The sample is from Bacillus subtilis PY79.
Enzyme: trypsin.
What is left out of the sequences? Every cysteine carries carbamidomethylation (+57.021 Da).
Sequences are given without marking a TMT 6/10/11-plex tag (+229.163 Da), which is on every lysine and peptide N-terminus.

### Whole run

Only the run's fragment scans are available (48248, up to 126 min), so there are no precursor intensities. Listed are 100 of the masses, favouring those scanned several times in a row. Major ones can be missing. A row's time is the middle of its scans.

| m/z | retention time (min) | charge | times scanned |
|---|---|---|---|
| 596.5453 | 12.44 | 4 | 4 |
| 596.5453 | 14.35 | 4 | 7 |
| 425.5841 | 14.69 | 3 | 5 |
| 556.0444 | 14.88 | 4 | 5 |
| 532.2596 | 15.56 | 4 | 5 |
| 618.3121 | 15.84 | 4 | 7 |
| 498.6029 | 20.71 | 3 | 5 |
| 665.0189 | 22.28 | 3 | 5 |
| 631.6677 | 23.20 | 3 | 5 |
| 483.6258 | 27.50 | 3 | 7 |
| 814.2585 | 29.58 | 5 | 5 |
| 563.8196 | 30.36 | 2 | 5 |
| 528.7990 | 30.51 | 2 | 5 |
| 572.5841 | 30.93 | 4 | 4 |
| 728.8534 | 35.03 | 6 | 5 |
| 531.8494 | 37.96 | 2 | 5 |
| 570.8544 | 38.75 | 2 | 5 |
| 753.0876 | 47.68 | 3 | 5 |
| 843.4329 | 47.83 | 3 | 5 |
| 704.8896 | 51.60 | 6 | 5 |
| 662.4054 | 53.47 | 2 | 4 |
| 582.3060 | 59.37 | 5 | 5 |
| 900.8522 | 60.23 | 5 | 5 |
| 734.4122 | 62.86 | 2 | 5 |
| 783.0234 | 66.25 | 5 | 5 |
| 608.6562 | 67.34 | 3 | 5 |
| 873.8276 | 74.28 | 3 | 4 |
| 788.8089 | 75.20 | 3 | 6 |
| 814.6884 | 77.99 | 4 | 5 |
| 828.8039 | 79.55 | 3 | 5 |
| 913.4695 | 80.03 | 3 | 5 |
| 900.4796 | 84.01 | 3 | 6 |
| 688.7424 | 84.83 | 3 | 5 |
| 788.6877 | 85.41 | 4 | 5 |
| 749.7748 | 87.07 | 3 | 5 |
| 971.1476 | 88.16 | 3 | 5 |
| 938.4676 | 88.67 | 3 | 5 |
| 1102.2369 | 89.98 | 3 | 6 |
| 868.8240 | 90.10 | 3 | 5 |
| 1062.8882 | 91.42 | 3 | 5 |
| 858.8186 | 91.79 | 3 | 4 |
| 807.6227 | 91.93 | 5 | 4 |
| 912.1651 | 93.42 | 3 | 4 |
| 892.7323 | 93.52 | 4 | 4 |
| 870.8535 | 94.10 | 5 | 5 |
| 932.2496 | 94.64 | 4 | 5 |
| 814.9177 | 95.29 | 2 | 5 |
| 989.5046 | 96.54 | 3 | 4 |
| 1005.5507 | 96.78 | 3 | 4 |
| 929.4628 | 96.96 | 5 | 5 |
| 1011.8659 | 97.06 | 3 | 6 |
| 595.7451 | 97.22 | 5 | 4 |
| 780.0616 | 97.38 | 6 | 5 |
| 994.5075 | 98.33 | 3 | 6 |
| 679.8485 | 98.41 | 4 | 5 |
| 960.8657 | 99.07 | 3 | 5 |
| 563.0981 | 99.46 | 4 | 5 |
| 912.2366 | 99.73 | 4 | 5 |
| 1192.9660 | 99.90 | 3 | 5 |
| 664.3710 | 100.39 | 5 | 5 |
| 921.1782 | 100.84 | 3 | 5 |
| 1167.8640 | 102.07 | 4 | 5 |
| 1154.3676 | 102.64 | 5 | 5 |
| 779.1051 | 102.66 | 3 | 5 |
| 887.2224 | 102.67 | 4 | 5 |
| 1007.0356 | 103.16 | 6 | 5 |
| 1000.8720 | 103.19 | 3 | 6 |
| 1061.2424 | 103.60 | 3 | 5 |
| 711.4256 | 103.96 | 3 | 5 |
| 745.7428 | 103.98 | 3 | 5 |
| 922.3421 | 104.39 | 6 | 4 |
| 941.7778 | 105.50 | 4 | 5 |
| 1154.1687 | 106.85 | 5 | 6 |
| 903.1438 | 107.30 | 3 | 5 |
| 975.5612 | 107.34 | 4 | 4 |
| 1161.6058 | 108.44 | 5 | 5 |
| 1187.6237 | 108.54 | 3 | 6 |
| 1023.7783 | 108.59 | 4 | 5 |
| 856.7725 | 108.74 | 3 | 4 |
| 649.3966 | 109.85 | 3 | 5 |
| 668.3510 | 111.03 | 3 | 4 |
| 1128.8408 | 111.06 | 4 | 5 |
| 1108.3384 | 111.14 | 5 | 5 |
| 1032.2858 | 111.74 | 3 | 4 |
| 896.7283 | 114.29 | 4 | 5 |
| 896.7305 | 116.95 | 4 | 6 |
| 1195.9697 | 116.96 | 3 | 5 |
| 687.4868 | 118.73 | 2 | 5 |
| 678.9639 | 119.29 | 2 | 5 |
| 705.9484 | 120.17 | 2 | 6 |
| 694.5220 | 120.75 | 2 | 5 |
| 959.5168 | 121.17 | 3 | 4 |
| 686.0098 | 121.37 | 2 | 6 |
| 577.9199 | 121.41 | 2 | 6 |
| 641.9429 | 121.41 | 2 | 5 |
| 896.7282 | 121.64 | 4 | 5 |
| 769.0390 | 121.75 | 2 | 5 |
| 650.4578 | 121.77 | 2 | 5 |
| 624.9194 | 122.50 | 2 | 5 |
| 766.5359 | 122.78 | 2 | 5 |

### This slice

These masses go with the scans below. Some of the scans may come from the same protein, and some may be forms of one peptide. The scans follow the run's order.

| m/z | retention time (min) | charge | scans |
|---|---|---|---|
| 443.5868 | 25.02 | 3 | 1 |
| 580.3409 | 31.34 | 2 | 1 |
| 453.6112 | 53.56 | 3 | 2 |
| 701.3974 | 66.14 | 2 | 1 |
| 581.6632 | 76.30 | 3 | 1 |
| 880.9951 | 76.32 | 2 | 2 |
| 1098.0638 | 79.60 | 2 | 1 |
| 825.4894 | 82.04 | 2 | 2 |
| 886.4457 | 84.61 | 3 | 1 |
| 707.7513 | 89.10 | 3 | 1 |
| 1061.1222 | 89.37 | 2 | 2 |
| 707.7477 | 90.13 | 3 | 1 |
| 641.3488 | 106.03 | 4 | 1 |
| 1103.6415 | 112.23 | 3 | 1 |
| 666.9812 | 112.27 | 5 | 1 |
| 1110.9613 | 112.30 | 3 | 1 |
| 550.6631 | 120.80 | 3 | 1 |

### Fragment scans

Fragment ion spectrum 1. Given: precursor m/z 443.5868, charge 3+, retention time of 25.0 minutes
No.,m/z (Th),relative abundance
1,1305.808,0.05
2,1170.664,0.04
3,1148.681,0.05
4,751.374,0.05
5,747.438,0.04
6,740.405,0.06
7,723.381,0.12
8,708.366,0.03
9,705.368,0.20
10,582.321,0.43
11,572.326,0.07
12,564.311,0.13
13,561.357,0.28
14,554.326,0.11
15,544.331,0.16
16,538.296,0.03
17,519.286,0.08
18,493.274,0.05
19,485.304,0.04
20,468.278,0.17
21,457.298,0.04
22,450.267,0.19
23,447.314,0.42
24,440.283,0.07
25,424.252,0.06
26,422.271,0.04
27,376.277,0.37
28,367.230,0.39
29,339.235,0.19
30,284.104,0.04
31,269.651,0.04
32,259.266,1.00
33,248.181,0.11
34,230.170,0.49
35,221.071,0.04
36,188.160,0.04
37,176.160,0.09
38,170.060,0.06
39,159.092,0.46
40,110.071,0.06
Candidates: {"HTNWNAK": "99%"}
Protein: Putative multidrug export ATP-binding/permease protein YgaD (ygaD, P71082)
Annotation: 376.277 is y_1+, 447.314 is y_2+, 561.357 is y_3+, 747.438 is y_4+, 367.230 is b_1+, 468.278 is b_2+, 582.321 is b_3+, 544.331 is y_3-NH3+, 450.267 is b_2-H2O+, 564.311 is b_3-H2O+, 751.374 is b_4-NH3+, 339.235 is a_1+, 440.283 is a_2+, 554.326 is a_3+, 110.071 is imm. H, 159.092 is imm. W, 230.170 is cleaved tag

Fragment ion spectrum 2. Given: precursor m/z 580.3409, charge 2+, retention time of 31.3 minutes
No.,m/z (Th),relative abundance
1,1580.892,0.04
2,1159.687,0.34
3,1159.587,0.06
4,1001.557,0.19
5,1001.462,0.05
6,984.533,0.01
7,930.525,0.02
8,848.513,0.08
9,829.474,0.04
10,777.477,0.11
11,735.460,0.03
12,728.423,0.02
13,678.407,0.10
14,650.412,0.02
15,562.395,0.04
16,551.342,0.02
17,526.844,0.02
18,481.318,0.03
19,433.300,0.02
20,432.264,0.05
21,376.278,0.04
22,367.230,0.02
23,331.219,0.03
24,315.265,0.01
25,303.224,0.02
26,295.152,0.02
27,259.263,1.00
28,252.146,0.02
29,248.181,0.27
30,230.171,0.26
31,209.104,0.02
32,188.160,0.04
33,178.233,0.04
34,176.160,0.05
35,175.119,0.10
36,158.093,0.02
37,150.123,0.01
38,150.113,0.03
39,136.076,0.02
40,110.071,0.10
Candidates: {"TTFVVAHR": "99%"}
Protein: Putative multidrug export ATP-binding/permease protein YgaD (ygaD, P71082)
Annotation: 175.119 is y_1+, 728.423 is y_6+, 829.474 is y_7+, 331.219 is b_1+, 432.264 is b_2+, 678.407 is b_4+, 777.477 is b_5+, 848.513 is b_6+, 158.093 is y_1-NH3+, 295.152 is y_2-NH3+, 303.224 is a_1+, 551.342 is a_3+, 650.412 is a_4+, 1159.687 is parent+, 110.071 is imm. H, 230.171 is cleaved tag

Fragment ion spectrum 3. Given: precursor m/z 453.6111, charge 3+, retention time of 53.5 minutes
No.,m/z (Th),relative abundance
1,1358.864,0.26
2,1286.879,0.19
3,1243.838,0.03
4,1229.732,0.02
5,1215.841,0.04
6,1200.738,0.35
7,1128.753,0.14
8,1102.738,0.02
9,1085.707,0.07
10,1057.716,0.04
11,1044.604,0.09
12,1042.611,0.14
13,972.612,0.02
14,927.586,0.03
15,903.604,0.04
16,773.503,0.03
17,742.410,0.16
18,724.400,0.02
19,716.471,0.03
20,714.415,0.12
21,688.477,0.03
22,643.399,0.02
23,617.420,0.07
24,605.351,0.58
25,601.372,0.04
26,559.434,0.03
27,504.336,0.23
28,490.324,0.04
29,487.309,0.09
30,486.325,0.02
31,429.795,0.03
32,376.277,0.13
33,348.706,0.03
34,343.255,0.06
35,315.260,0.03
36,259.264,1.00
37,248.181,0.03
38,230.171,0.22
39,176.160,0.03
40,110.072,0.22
Candidates: {"LFDHIQK": "60%", "LFDHLQK": "35%"}
Protein: Putative multidrug export ATP-binding/permease protein YgaD (ygaD, P71082) (or a close relative)
Annotation under the best match: 376.277 is y_1+, 504.336 is y_2+, 617.420 is y_3+, 343.255 is b_1+, 490.324 is b_2+, 605.351 is b_3+, 742.410 is b_4+, 486.325 is y_2-H2O+, 487.309 is y_2-NH3+, 724.400 is b_4-H2O+, 315.260 is a_1+, 714.415 is a_4+, 110.072 is imm. H, 230.171 is cleaved tag

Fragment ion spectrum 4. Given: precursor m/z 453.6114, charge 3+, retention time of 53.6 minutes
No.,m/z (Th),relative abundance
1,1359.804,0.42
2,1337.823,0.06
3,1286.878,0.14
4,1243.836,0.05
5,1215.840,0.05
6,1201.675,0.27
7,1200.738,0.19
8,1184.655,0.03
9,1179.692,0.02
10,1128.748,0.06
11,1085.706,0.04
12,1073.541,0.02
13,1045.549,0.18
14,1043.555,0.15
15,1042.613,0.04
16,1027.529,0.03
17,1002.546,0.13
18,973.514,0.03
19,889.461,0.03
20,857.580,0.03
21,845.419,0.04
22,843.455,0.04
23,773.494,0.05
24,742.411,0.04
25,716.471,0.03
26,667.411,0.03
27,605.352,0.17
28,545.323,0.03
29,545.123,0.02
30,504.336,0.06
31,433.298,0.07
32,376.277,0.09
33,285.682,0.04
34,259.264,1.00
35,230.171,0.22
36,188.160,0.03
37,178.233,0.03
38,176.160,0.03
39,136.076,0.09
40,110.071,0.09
Candidates: {"LFDHIQK": "55%", "LFDHLQK": "30%"}
Protein: Putative multidrug export ATP-binding/permease protein YgaD (ygaD, P71082) (or a close relative)
Annotation under the best match: 376.277 is y_1+, 504.336 is y_2+, 605.352 is b_3+, 742.411 is b_4+, 110.071 is imm. H, 230.171 is cleaved tag

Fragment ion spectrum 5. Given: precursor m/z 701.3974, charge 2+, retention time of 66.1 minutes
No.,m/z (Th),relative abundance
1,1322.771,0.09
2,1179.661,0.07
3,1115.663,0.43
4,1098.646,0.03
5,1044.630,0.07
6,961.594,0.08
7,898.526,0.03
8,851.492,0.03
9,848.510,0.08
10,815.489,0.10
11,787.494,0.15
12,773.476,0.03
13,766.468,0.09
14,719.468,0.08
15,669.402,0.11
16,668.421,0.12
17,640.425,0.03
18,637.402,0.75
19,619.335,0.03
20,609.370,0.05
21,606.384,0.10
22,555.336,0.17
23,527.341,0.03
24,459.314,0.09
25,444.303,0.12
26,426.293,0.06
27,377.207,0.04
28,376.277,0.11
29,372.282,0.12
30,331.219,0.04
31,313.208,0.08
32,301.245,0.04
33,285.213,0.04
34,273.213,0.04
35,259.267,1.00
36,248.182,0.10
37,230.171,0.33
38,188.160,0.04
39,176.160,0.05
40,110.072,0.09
Candidates: {"M(+15.99)IELFM(+15.99)K": "90%"}
Protein: Uncharacterized protein YxjI (yxjI, P94352)
Annotation: 376.277 is y_1+, 377.207 is b_1+, 619.335 is b_3+, 459.314 is y_2-CH4SO+, 606.384 is y_3-CH4SO+, 719.468 is y_4-CH4SO+, 848.510 is y_5-CH4SO+, 961.594 is y_6-CH4SO+, 426.293 is b_2-CH4SO+, 555.336 is b_3-CH4SO+, 668.421 is b_4-CH4SO+, 815.489 is b_5-CH4SO+, 669.402 is parent-CH4SO++, 230.171 is cleaved tag

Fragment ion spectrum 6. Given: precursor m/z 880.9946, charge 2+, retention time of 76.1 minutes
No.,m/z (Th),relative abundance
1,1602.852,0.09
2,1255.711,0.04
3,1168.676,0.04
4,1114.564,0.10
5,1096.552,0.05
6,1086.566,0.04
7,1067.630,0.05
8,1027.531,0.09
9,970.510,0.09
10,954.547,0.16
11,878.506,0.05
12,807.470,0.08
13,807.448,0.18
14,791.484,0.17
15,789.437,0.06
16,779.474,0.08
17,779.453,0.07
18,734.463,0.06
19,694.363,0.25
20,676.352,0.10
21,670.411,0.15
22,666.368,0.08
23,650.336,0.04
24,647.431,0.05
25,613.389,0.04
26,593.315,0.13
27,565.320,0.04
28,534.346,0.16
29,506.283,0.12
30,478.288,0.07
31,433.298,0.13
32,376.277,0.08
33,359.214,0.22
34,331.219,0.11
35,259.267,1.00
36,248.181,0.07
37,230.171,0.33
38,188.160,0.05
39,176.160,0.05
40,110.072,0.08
Candidates: {"EFSTLYGSITGK": "99%"}
Protein: Uncharacterized protein YhjR (yhjR, O07572)
Annotation: 376.277 is y_1+, 433.298 is y_2+, 534.346 is y_3+, 647.431 is y_4+, 734.463 is y_5+, 791.484 is y_6+, 954.547 is y_7+, 1067.630 is y_8+, 1168.676 is y_9+, 1255.711 is y_10+, 359.214 is b_1+, 506.283 is b_2+, 593.315 is b_3+, 694.363 is b_4+, 807.448 is b_5+, 970.510 is b_6+, 1027.531 is b_7+, 1114.564 is b_8+, 676.352 is b_4-H2O+, 789.437 is b_5-H2O+, 1096.552 is b_8-H2O+, 331.219 is a_1+, 478.288 is a_2+, 565.320 is a_3+, 666.368 is a_4+, 779.453 is a_5+, 1086.566 is a_8+, 230.171 is cleaved tag

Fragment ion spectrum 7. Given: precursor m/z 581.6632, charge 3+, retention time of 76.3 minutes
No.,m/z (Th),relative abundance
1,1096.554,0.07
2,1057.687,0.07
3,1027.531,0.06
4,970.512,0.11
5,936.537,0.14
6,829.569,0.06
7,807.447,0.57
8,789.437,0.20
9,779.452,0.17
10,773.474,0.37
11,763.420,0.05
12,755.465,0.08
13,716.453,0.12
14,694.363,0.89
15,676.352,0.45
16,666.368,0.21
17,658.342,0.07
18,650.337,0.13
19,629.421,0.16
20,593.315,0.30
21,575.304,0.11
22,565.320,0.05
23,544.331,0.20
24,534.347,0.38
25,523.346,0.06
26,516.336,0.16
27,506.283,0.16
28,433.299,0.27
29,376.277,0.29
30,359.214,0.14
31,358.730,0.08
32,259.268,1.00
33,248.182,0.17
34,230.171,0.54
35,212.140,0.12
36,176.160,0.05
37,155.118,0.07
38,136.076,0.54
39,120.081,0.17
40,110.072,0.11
Candidates: {"EFSTLYGS(-18.01)ITGK": "45%", "EFSTLYGSIT(-18.01)GK": "35%"}
Protein: Uncharacterized protein YhjR (yhjR, O07572), if the peptide is right
Annotation under the best match: 376.277 is y_1+, 433.299 is y_2+, 534.347 is y_3+, 716.453 is y_5+, 358.730 is y_5++, 773.474 is y_6+, 936.537 is y_7+, 359.214 is b_1+, 506.283 is b_2+, 593.315 is b_3+, 694.363 is b_4+, 807.447 is b_5+, 970.512 is b_6+, 1027.531 is b_7+, 1096.554 is b_8+, 516.336 is y_3-H2O+, 629.421 is y_4-H2O+, 755.465 is y_6-H2O+, 575.304 is b_3-H2O+, 676.352 is b_4-H2O+, 789.437 is b_5-H2O+, 565.320 is a_3+, 666.368 is a_4+, 779.452 is a_5+, 120.081 is imm. F, 136.076 is imm. Y, 230.171 is cleaved tag

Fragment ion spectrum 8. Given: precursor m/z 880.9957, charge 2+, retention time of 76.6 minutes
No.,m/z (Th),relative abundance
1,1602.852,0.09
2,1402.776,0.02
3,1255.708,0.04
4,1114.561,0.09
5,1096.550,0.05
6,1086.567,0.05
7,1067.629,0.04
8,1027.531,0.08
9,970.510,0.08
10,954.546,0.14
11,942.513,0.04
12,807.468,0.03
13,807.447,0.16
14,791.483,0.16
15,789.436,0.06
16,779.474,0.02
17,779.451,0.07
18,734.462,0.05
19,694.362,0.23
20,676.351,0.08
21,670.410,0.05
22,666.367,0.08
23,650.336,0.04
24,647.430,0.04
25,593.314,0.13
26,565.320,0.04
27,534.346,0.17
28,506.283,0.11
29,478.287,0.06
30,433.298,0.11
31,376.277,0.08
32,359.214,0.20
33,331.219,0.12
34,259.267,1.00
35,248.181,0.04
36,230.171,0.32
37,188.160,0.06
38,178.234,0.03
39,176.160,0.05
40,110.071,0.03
The same precursor as scan 6. Shared peaks include that scan's y_2+, y_3+, y_4+, y_5+, y_6+, y_7+, y_8+ and y_10+.
Candidates: {"EFSTLYGSITGK": "99%"}
Protein: Uncharacterized protein YhjR (yhjR, O07572)
Annotation: 376.277 is y_1+, 433.298 is y_2+, 534.346 is y_3+, 647.430 is y_4+, 734.462 is y_5+, 791.483 is y_6+, 954.546 is y_7+, 1067.629 is y_8+, 1255.708 is y_10+, 1402.776 is y_11+, 359.214 is b_1+, 506.283 is b_2+, 593.314 is b_3+, 694.362 is b_4+, 807.447 is b_5+, 970.510 is b_6+, 1027.531 is b_7+, 1114.561 is b_8+, 676.351 is b_4-H2O+, 789.436 is b_5-H2O+, 1096.550 is b_8-H2O+, 331.219 is a_1+, 478.287 is a_2+, 565.320 is a_3+, 666.367 is a_4+, 779.451 is a_5+, 942.513 is a_6+, 1086.567 is a_8+, 230.171 is cleaved tag

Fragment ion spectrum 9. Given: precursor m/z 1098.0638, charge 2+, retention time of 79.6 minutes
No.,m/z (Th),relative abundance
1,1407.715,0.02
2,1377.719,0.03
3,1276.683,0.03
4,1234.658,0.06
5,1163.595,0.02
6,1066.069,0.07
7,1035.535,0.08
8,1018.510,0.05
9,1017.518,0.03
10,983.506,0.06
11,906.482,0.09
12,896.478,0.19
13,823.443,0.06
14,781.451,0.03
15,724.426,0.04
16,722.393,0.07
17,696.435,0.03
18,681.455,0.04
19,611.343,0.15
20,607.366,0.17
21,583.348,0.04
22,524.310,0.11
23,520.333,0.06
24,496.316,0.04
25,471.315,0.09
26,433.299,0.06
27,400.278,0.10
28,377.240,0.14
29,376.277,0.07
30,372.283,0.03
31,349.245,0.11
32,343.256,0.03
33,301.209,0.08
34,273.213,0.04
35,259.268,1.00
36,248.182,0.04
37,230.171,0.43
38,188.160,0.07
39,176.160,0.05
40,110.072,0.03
Candidates: {"FFSLGDSLQM(+15.99)TDSSGK picked at isotope +1": "99%"}
Protein: Uncharacterized protein YxjI (yxjI, P94352)
Annotation: 376.277 is y_1+, 433.299 is y_2+, 520.333 is y_3+, 607.366 is y_4+, 722.393 is y_5+, 823.443 is y_6+, 377.240 is b_1+, 524.310 is b_2+, 611.343 is b_3+, 724.426 is b_4+, 781.451 is b_5+, 896.478 is b_6+, 983.506 is b_7+, 906.482 is y_7-CH4SO+, 1234.658 is y_10-CH4SO+, 349.245 is a_1+, 496.316 is a_2+, 583.348 is a_3+, 696.435 is a_4+, 230.171 is cleaved tag

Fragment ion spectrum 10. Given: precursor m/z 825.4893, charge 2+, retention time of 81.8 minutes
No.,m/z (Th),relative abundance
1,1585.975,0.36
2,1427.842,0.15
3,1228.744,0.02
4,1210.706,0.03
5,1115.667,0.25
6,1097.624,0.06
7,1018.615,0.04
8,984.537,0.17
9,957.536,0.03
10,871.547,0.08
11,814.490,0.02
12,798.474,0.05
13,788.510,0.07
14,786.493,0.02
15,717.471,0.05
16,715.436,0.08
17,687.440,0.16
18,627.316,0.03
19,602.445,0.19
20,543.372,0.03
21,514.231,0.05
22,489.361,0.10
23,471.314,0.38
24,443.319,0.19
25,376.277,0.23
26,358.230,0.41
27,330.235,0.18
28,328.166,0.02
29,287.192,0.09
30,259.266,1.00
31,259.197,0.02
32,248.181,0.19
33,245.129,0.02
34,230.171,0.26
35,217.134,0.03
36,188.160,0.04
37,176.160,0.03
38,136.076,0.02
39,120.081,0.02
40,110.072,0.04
Candidates: {"GALPFM(+15.99)ADLIK": "99%"}
Protein: Hypoxanthine-guanine phosphoribosyltransferase (hprT, P37472)
Annotation: 376.277 is y_1+, 489.361 is y_2+, 602.445 is y_3+, 717.471 is y_4+, 788.510 is y_5+, 287.192 is b_1+, 358.230 is b_2+, 471.314 is b_3+, 715.436 is b_5+, 871.547 is y_6-CH4SO+, 1018.615 is y_7-CH4SO+, 1115.667 is y_8-CH4SO+, 798.474 is b_6-CH4SO+, 984.537 is b_8-CH4SO+, 1097.624 is b_9-CH4SO+, 1210.706 is b_10-CH4SO+, 259.197 is a_1+, 330.235 is a_2+, 443.319 is a_3+, 687.440 is a_5+, 120.081 is imm. F, 230.171 is cleaved tag

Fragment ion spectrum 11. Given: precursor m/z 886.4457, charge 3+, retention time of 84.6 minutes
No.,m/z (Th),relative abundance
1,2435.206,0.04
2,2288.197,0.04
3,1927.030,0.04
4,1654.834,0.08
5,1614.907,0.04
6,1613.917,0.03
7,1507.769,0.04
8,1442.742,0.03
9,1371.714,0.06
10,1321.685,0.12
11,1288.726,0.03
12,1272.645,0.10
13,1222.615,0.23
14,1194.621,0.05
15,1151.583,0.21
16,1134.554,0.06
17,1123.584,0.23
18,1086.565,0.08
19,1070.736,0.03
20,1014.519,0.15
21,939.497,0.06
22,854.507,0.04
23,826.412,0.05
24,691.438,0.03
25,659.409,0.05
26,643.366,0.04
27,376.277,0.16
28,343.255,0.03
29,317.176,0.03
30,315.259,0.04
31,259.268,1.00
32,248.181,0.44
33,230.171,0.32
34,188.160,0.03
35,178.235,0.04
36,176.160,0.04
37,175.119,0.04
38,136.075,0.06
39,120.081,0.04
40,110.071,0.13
Candidates: {"AARDEQNHAVWFLYYLM(+15.99)ER": "90%"}
Protein: Uncharacterized protein YhjR (yhjR, O07572)
Annotation: 175.119 is y_1+, 1014.519 is b_7+, 1151.583 is b_8+, 1222.615 is b_9+, 1321.685 is b_10+, 1507.769 is b_11+, 1654.834 is b_12+, 826.412 is y_6-CH4SO+, 939.497 is y_7-CH4SO+, 1086.565 is y_8-CH4SO+, 1272.645 is y_9-CH4SO+, 1371.714 is y_10-CH4SO+, 1442.742 is y_11-CH4SO+, 1134.554 is b_8-NH3+, 1123.584 is a_8+, 1194.621 is a_9+, 110.071 is imm. H, 120.081 is imm. F, 136.075 is imm. Y, 230.171 is cleaved tag

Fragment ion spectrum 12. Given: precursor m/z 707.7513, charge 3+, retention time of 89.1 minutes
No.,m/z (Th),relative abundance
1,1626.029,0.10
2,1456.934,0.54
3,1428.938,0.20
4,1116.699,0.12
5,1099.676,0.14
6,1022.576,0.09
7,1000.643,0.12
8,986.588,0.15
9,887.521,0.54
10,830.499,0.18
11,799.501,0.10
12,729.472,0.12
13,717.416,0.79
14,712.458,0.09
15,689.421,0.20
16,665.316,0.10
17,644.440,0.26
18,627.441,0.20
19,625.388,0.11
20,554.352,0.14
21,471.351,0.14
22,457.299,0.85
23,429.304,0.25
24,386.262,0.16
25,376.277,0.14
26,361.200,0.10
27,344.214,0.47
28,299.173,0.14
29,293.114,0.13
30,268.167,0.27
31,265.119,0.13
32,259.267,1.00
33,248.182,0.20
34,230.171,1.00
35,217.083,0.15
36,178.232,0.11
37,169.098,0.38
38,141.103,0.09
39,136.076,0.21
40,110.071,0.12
Candidates: {"NLPYIGVLKPAVYES": "99%"}
Protein: Hypoxanthine-guanine phosphoribosyltransferase (hprT, P37472)
Annotation: 665.316 is y_6+, 1022.576 is y_7+, 344.214 is b_1+, 457.299 is b_2+, 554.352 is b_3+, 717.416 is b_4+, 830.499 is b_5+, 887.521 is b_6+, 986.588 is b_7+, 1099.676 is b_8+, 1456.934 is b_9+, 217.083 is y_2-H2O+, 429.304 is a_2+, 689.421 is a_4+, 1428.938 is a_9+, 141.103 is int. PA-CO, 169.098 is int. PA, 265.119 is int. YE-CO, 268.167 is int. PAV, 293.114 is int. YE, 471.351 is int. LK, 627.441 is int. GVLK, 136.076 is imm. Y, 230.171 is cleaved tag

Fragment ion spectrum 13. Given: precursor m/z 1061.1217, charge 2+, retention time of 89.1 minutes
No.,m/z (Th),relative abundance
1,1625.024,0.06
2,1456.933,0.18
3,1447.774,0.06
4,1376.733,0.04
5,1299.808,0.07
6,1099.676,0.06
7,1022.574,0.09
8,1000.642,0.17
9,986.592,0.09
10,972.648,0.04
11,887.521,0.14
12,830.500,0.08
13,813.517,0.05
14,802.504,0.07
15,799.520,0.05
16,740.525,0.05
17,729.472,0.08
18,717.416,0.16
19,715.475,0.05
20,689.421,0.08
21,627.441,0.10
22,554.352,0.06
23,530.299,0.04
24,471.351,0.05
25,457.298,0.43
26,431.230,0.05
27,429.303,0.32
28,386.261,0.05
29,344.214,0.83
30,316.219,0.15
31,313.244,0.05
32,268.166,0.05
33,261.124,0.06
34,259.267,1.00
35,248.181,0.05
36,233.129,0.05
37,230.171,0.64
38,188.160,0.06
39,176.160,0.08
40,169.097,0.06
Same neutral mass as scan 12, at another charge and at about the same time. The peaks in common include that scan's b_3+, b_4+, b_5+, b_6+, b_7+, b_8+, b_9+ and y_7+.
Candidates: {"NLPYIGVLKPAVYES": "99%"}
Protein: Hypoxanthine-guanine phosphoribosyltransferase (hprT, P37472)
Annotation: 1022.574 is y_7+, 344.214 is b_1+, 457.298 is b_2+, 554.352 is b_3+, 717.416 is b_4+, 830.500 is b_5+, 887.521 is b_6+, 986.592 is b_7+, 1099.676 is b_8+, 1456.933 is b_9+, 1625.024 is b_11+, 316.219 is a_1+, 429.303 is a_2+, 689.421 is a_4+, 802.504 is a_5+, 169.097 is int. PA, 233.129 is int. PY-CO, 261.124 is int. PY, 268.166 is int. PAV, 431.230 is int. PYIG, 471.351 is int. LK, 530.299 is int. PYIGV, 627.441 is int. GVLK, 230.171 is cleaved tag

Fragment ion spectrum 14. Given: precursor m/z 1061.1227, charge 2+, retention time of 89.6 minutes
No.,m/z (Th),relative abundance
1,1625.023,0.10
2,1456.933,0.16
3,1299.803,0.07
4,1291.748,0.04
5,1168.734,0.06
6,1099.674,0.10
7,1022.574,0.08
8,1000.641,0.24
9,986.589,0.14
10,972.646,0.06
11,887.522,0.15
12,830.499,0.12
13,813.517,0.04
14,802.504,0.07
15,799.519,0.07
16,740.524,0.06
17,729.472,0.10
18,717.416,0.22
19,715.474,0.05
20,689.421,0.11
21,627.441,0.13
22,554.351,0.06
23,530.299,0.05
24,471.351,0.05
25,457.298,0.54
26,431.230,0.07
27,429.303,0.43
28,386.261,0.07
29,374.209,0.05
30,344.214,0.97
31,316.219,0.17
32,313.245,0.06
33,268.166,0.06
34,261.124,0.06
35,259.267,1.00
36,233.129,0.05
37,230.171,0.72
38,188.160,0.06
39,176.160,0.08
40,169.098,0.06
The same neutral mass as scan 12, in a different charge state. The peaks in common include scan 12's b_3+, b_4+, b_5+, b_6+, b_7+, b_8+, b_9+ and y_7+.
Candidates: {"NLPYIGVLKPAVYES": "99%"}
Protein: Hypoxanthine-guanine phosphoribosyltransferase (hprT, P37472)
Annotation: 1022.574 is y_7+, 1291.748 is y_10+, 344.214 is b_1+, 457.298 is b_2+, 554.351 is b_3+, 717.416 is b_4+, 830.499 is b_5+, 887.522 is b_6+, 986.589 is b_7+, 1099.674 is b_8+, 1456.933 is b_9+, 1625.023 is b_11+, 316.219 is a_1+, 429.303 is a_2+, 689.421 is a_4+, 802.504 is a_5+, 169.098 is int. PA, 233.129 is int. PY-CO, 261.124 is int. PY, 268.166 is int. PAV, 374.209 is int. LPY, 431.230 is int. PYIG, 471.351 is int. LK, 530.299 is int. PYIGV, 627.441 is int. GVLK, 230.171 is cleaved tag

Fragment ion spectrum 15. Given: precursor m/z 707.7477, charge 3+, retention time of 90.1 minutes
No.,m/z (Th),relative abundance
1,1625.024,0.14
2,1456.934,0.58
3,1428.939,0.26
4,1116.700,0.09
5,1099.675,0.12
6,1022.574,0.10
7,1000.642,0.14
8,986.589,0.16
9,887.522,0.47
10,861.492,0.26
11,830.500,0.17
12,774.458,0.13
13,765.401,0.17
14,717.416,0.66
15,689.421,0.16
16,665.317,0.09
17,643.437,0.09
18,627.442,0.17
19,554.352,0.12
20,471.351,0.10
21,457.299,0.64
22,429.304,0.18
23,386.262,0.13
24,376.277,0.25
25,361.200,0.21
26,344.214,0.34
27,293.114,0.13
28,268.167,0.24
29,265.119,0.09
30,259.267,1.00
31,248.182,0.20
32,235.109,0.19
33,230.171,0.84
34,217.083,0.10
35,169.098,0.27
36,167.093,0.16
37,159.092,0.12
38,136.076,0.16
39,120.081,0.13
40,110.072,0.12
The same neutral mass as scan 13, in a different charge state. Shared peaks include that scan's b_4+, b_5+, b_6+, b_7+, b_8+, b_9+, b_11+ and y_7+.
Candidates: {"NLPYIGVLKPAVYES": "99%"}
Protein: Hypoxanthine-guanine phosphoribosyltransferase (hprT, P37472)
Annotation: 665.317 is y_6+, 1022.574 is y_7+, 344.214 is b_1+, 457.299 is b_2+, 554.352 is b_3+, 717.416 is b_4+, 830.500 is b_5+, 887.522 is b_6+, 986.589 is b_7+, 1099.675 is b_8+, 1456.934 is b_9+, 1625.024 is b_11+, 217.083 is y_2-H2O+, 429.304 is a_2+, 689.421 is a_4+, 1428.939 is a_9+, 169.098 is int. PA, 265.119 is int. YE-CO, 268.167 is int. PAV, 293.114 is int. YE, 471.351 is int. LK, 627.442 is int. GVLK, 136.076 is imm. Y, 230.171 is cleaved tag

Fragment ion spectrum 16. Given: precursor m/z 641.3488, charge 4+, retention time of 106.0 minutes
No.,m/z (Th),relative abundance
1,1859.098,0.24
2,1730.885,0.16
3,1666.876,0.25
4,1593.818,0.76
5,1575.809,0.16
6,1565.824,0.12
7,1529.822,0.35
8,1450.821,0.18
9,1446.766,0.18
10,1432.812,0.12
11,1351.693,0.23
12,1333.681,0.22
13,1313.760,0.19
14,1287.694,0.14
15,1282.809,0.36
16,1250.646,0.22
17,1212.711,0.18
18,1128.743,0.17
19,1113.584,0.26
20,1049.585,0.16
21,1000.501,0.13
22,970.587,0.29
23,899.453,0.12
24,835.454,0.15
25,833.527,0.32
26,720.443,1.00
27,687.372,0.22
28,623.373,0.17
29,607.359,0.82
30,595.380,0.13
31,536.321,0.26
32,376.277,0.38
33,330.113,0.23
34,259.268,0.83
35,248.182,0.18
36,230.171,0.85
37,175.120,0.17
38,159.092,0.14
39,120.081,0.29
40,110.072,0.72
Candidates: no confident match

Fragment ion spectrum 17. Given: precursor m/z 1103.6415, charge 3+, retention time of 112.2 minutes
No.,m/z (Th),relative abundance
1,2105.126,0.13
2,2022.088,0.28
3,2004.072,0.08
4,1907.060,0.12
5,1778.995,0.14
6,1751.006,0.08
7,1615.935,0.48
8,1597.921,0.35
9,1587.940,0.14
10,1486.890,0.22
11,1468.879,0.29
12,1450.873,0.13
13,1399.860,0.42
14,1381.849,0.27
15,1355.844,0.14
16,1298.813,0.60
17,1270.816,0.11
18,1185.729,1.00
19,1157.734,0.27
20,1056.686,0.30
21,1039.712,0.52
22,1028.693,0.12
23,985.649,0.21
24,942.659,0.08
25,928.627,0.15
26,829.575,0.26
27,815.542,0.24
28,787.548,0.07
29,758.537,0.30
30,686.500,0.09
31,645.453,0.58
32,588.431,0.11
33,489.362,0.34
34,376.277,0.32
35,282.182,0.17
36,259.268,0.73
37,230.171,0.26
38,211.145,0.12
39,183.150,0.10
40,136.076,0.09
Candidates: {"VKELGAELTSEYQDTFPLAIGVLK": "99%"}
Protein: Hypoxanthine-guanine phosphoribosyltransferase (hprT, P37472)
Annotation: 376.277 is y_1+, 489.362 is y_2+, 588.431 is y_3+, 645.453 is y_4+, 758.537 is y_5+, 829.575 is y_6+, 942.659 is y_7+, 1039.712 is y_8+, 686.500 is b_2+, 815.542 is b_3+, 928.627 is b_4+, 985.649 is b_5+, 1056.686 is b_6+, 1185.729 is b_7+, 1298.813 is b_8+, 1399.860 is b_9+, 1486.890 is b_10+, 1615.935 is b_11+, 1778.995 is b_12+, 1907.060 is b_13+, 2022.088 is b_14+, 1381.849 is b_9-H2O+, 1468.879 is b_10-H2O+, 1597.921 is b_11-H2O+, 2004.072 is b_14-H2O+, 2105.126 is b_15-H2O+, 787.548 is a_3+, 1028.693 is a_6+, 1157.734 is a_7+, 1270.816 is a_8+, 1587.940 is a_11+, 1751.006 is a_12+, 183.150 is int. PL-CO, 211.145 is int. PL, 282.182 is int. PLA, 136.076 is imm. Y, 230.171 is cleaved tag

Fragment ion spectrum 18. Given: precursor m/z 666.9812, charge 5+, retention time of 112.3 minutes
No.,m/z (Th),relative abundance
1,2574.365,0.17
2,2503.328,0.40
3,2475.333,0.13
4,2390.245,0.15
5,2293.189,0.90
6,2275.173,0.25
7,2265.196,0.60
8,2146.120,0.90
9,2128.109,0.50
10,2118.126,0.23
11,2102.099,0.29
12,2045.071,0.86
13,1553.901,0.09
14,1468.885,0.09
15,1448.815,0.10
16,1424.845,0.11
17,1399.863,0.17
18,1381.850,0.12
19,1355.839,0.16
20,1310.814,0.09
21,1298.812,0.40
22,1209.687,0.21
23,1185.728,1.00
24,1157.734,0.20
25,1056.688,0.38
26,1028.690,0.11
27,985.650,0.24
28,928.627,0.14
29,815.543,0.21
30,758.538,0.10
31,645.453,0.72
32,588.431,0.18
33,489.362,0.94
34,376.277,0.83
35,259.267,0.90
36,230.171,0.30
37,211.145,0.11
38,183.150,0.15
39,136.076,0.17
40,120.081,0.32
Relative to scan 17, this peptide measures about 21.97 Da heavier. Recurring here: that scan's b_7+, b_8+, b_9+, y_1+, y_2+, y_3+, y_4+ and y_5+.
Candidates: {"VKELGAELTSEYQDTFPLAIGVLK with a sodium ion in place of a proton (+21.982 Da); the site is not settled": "90%"}
Protein: Hypoxanthine-guanine phosphoribosyltransferase (hprT, P37472)
Annotation: 376.277 is y_1+, 489.362 is y_2+, 588.431 is y_3+, 645.453 is y_4+, 758.538 is y_5+, 1424.845 is y_11+, 815.543 is b_3+, 928.627 is b_4+, 985.650 is b_5+, 1056.688 is b_6+, 1185.728 is b_7+, 1298.812 is b_8+, 1399.863 is b_9+, 1381.850 is b_9-H2O+, 1468.885 is b_10-H2O+, 2128.109 is b_15-NH3+, 1028.690 is a_6+, 1157.734 is a_7+, 183.150 is int. PL-CO, 211.145 is int. PL, 120.081 is imm. F, 136.076 is imm. Y, 230.171 is cleaved tag

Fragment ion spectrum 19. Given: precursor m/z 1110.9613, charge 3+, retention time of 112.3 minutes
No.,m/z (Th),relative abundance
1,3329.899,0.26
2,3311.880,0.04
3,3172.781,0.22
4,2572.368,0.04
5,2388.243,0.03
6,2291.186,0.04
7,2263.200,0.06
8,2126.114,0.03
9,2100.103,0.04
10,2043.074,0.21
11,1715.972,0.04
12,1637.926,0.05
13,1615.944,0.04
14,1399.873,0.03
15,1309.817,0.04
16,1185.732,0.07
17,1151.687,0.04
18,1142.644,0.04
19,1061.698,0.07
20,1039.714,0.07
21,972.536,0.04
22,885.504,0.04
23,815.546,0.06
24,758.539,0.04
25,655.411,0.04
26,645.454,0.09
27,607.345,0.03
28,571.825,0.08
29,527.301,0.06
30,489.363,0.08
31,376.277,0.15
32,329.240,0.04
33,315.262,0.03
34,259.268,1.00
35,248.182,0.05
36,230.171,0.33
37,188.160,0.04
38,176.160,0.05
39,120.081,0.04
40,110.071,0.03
Candidates: unknown

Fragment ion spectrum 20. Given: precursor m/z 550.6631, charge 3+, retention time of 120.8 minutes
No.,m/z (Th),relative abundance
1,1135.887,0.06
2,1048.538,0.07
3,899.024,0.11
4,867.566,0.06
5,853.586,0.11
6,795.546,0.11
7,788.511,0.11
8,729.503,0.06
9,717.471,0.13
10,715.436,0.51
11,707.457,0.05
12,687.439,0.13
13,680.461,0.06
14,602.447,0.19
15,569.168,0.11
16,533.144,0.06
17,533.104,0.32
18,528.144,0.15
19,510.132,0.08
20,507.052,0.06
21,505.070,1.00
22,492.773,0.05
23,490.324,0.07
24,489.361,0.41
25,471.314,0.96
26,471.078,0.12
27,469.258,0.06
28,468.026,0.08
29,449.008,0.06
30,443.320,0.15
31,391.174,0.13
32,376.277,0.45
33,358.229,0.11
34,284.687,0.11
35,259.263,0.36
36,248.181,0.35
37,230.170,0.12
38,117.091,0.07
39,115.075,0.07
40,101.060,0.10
Same neutral mass as scan 10, at another charge, but 39 min later. Recurring here: that scan's b_2+, b_3+, b_5+, y_1+, y_2+, y_3+, y_4+ and y_5+.
Candidates: {"GALPFM(+15.99)ADLIK": "99%"}
Protein: Hypoxanthine-guanine phosphoribosyltransferase (hprT, P37472)
Annotation: 376.277 is y_1+, 489.361 is y_2+, 602.447 is y_3+, 717.471 is y_4+, 788.511 is y_5+, 358.229 is b_2+, 471.314 is b_3+, 715.436 is b_5+, 1048.538 is b_8+, 443.320 is a_3+, 687.439 is a_5+, 230.170 is cleaved tag

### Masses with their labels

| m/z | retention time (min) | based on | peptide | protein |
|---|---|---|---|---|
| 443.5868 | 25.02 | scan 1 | HTNWNAK | ygaD |
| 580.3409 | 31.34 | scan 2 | TTFVVAHR | ygaD |
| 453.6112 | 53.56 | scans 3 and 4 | LFDHIQK (I or L uncertain) | ygaD (or a close relative) |
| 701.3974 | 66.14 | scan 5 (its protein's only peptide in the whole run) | M(+15.99)IELFM(+15.99)K | yxjI (rests on one peptide) |
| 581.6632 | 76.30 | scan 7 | EFSTLYGS(-18.01)ITGK (only a guess) | yhjR, if the peptide is right |
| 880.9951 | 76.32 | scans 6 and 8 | EFSTLYGSITGK | yhjR |
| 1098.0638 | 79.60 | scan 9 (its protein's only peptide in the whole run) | FFSLGDSLQM(+15.99)TDSSGK picked at isotope +1 | yxjI (rests on one peptide) |
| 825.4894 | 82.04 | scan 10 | GALPFM(+15.99)ADLIK | hprT |
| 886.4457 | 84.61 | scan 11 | AARDEQNHAVWFLYYLM(+15.99)ER | yhjR |
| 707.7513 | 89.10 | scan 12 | NLPYIGVLKPAVYES | hprT |
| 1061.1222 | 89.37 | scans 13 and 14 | NLPYIGVLKPAVYES | hprT |
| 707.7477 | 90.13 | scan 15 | NLPYIGVLKPAVYES | hprT |
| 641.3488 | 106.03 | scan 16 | unknown | - |
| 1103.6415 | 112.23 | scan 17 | VKELGAELTSEYQDTFPLAIGVLK | hprT |
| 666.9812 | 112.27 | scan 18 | VKELGAELTSEYQDTFPLAIGVLK plus a sodium ion in place of a proton (+21.982 Da), site not determined | hprT |
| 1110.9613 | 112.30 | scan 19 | unknown | - |
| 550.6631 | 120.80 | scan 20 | GALPFM(+15.99)ADLIK | hprT |

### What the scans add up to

- Scans 1, 2, 3 and 4: 3 peptides of Putative multidrug export ATP-binding/permease protein YgaD (ygaD, P71082). These scans cover residues 101-107, 241-247 and 529-536 of its 580 residues. 1 of the peptides could also come from a close relative.
- Scans 5 and 9: 2 peptides of Uncharacterized protein YxjI (yxjI, P94352). These scans cover residues 1-7 and 34-49 of its 162 residues.
- Scans 6, 8 and 11: 2 peptides of Uncharacterized protein YhjR (yhjR, O07572). These scans cover residues 65-76 and 127-145 of its 145 residues. Scan 7 may belong here too.
- Scans 10, 12, 13, 14, 15, 17, 18 and 20: 3 peptides of Hypoxanthine-guanine phosphoribosyltransferase (hprT, P37472). These scans cover residues 20-54 and 166-180 of its 180 residues.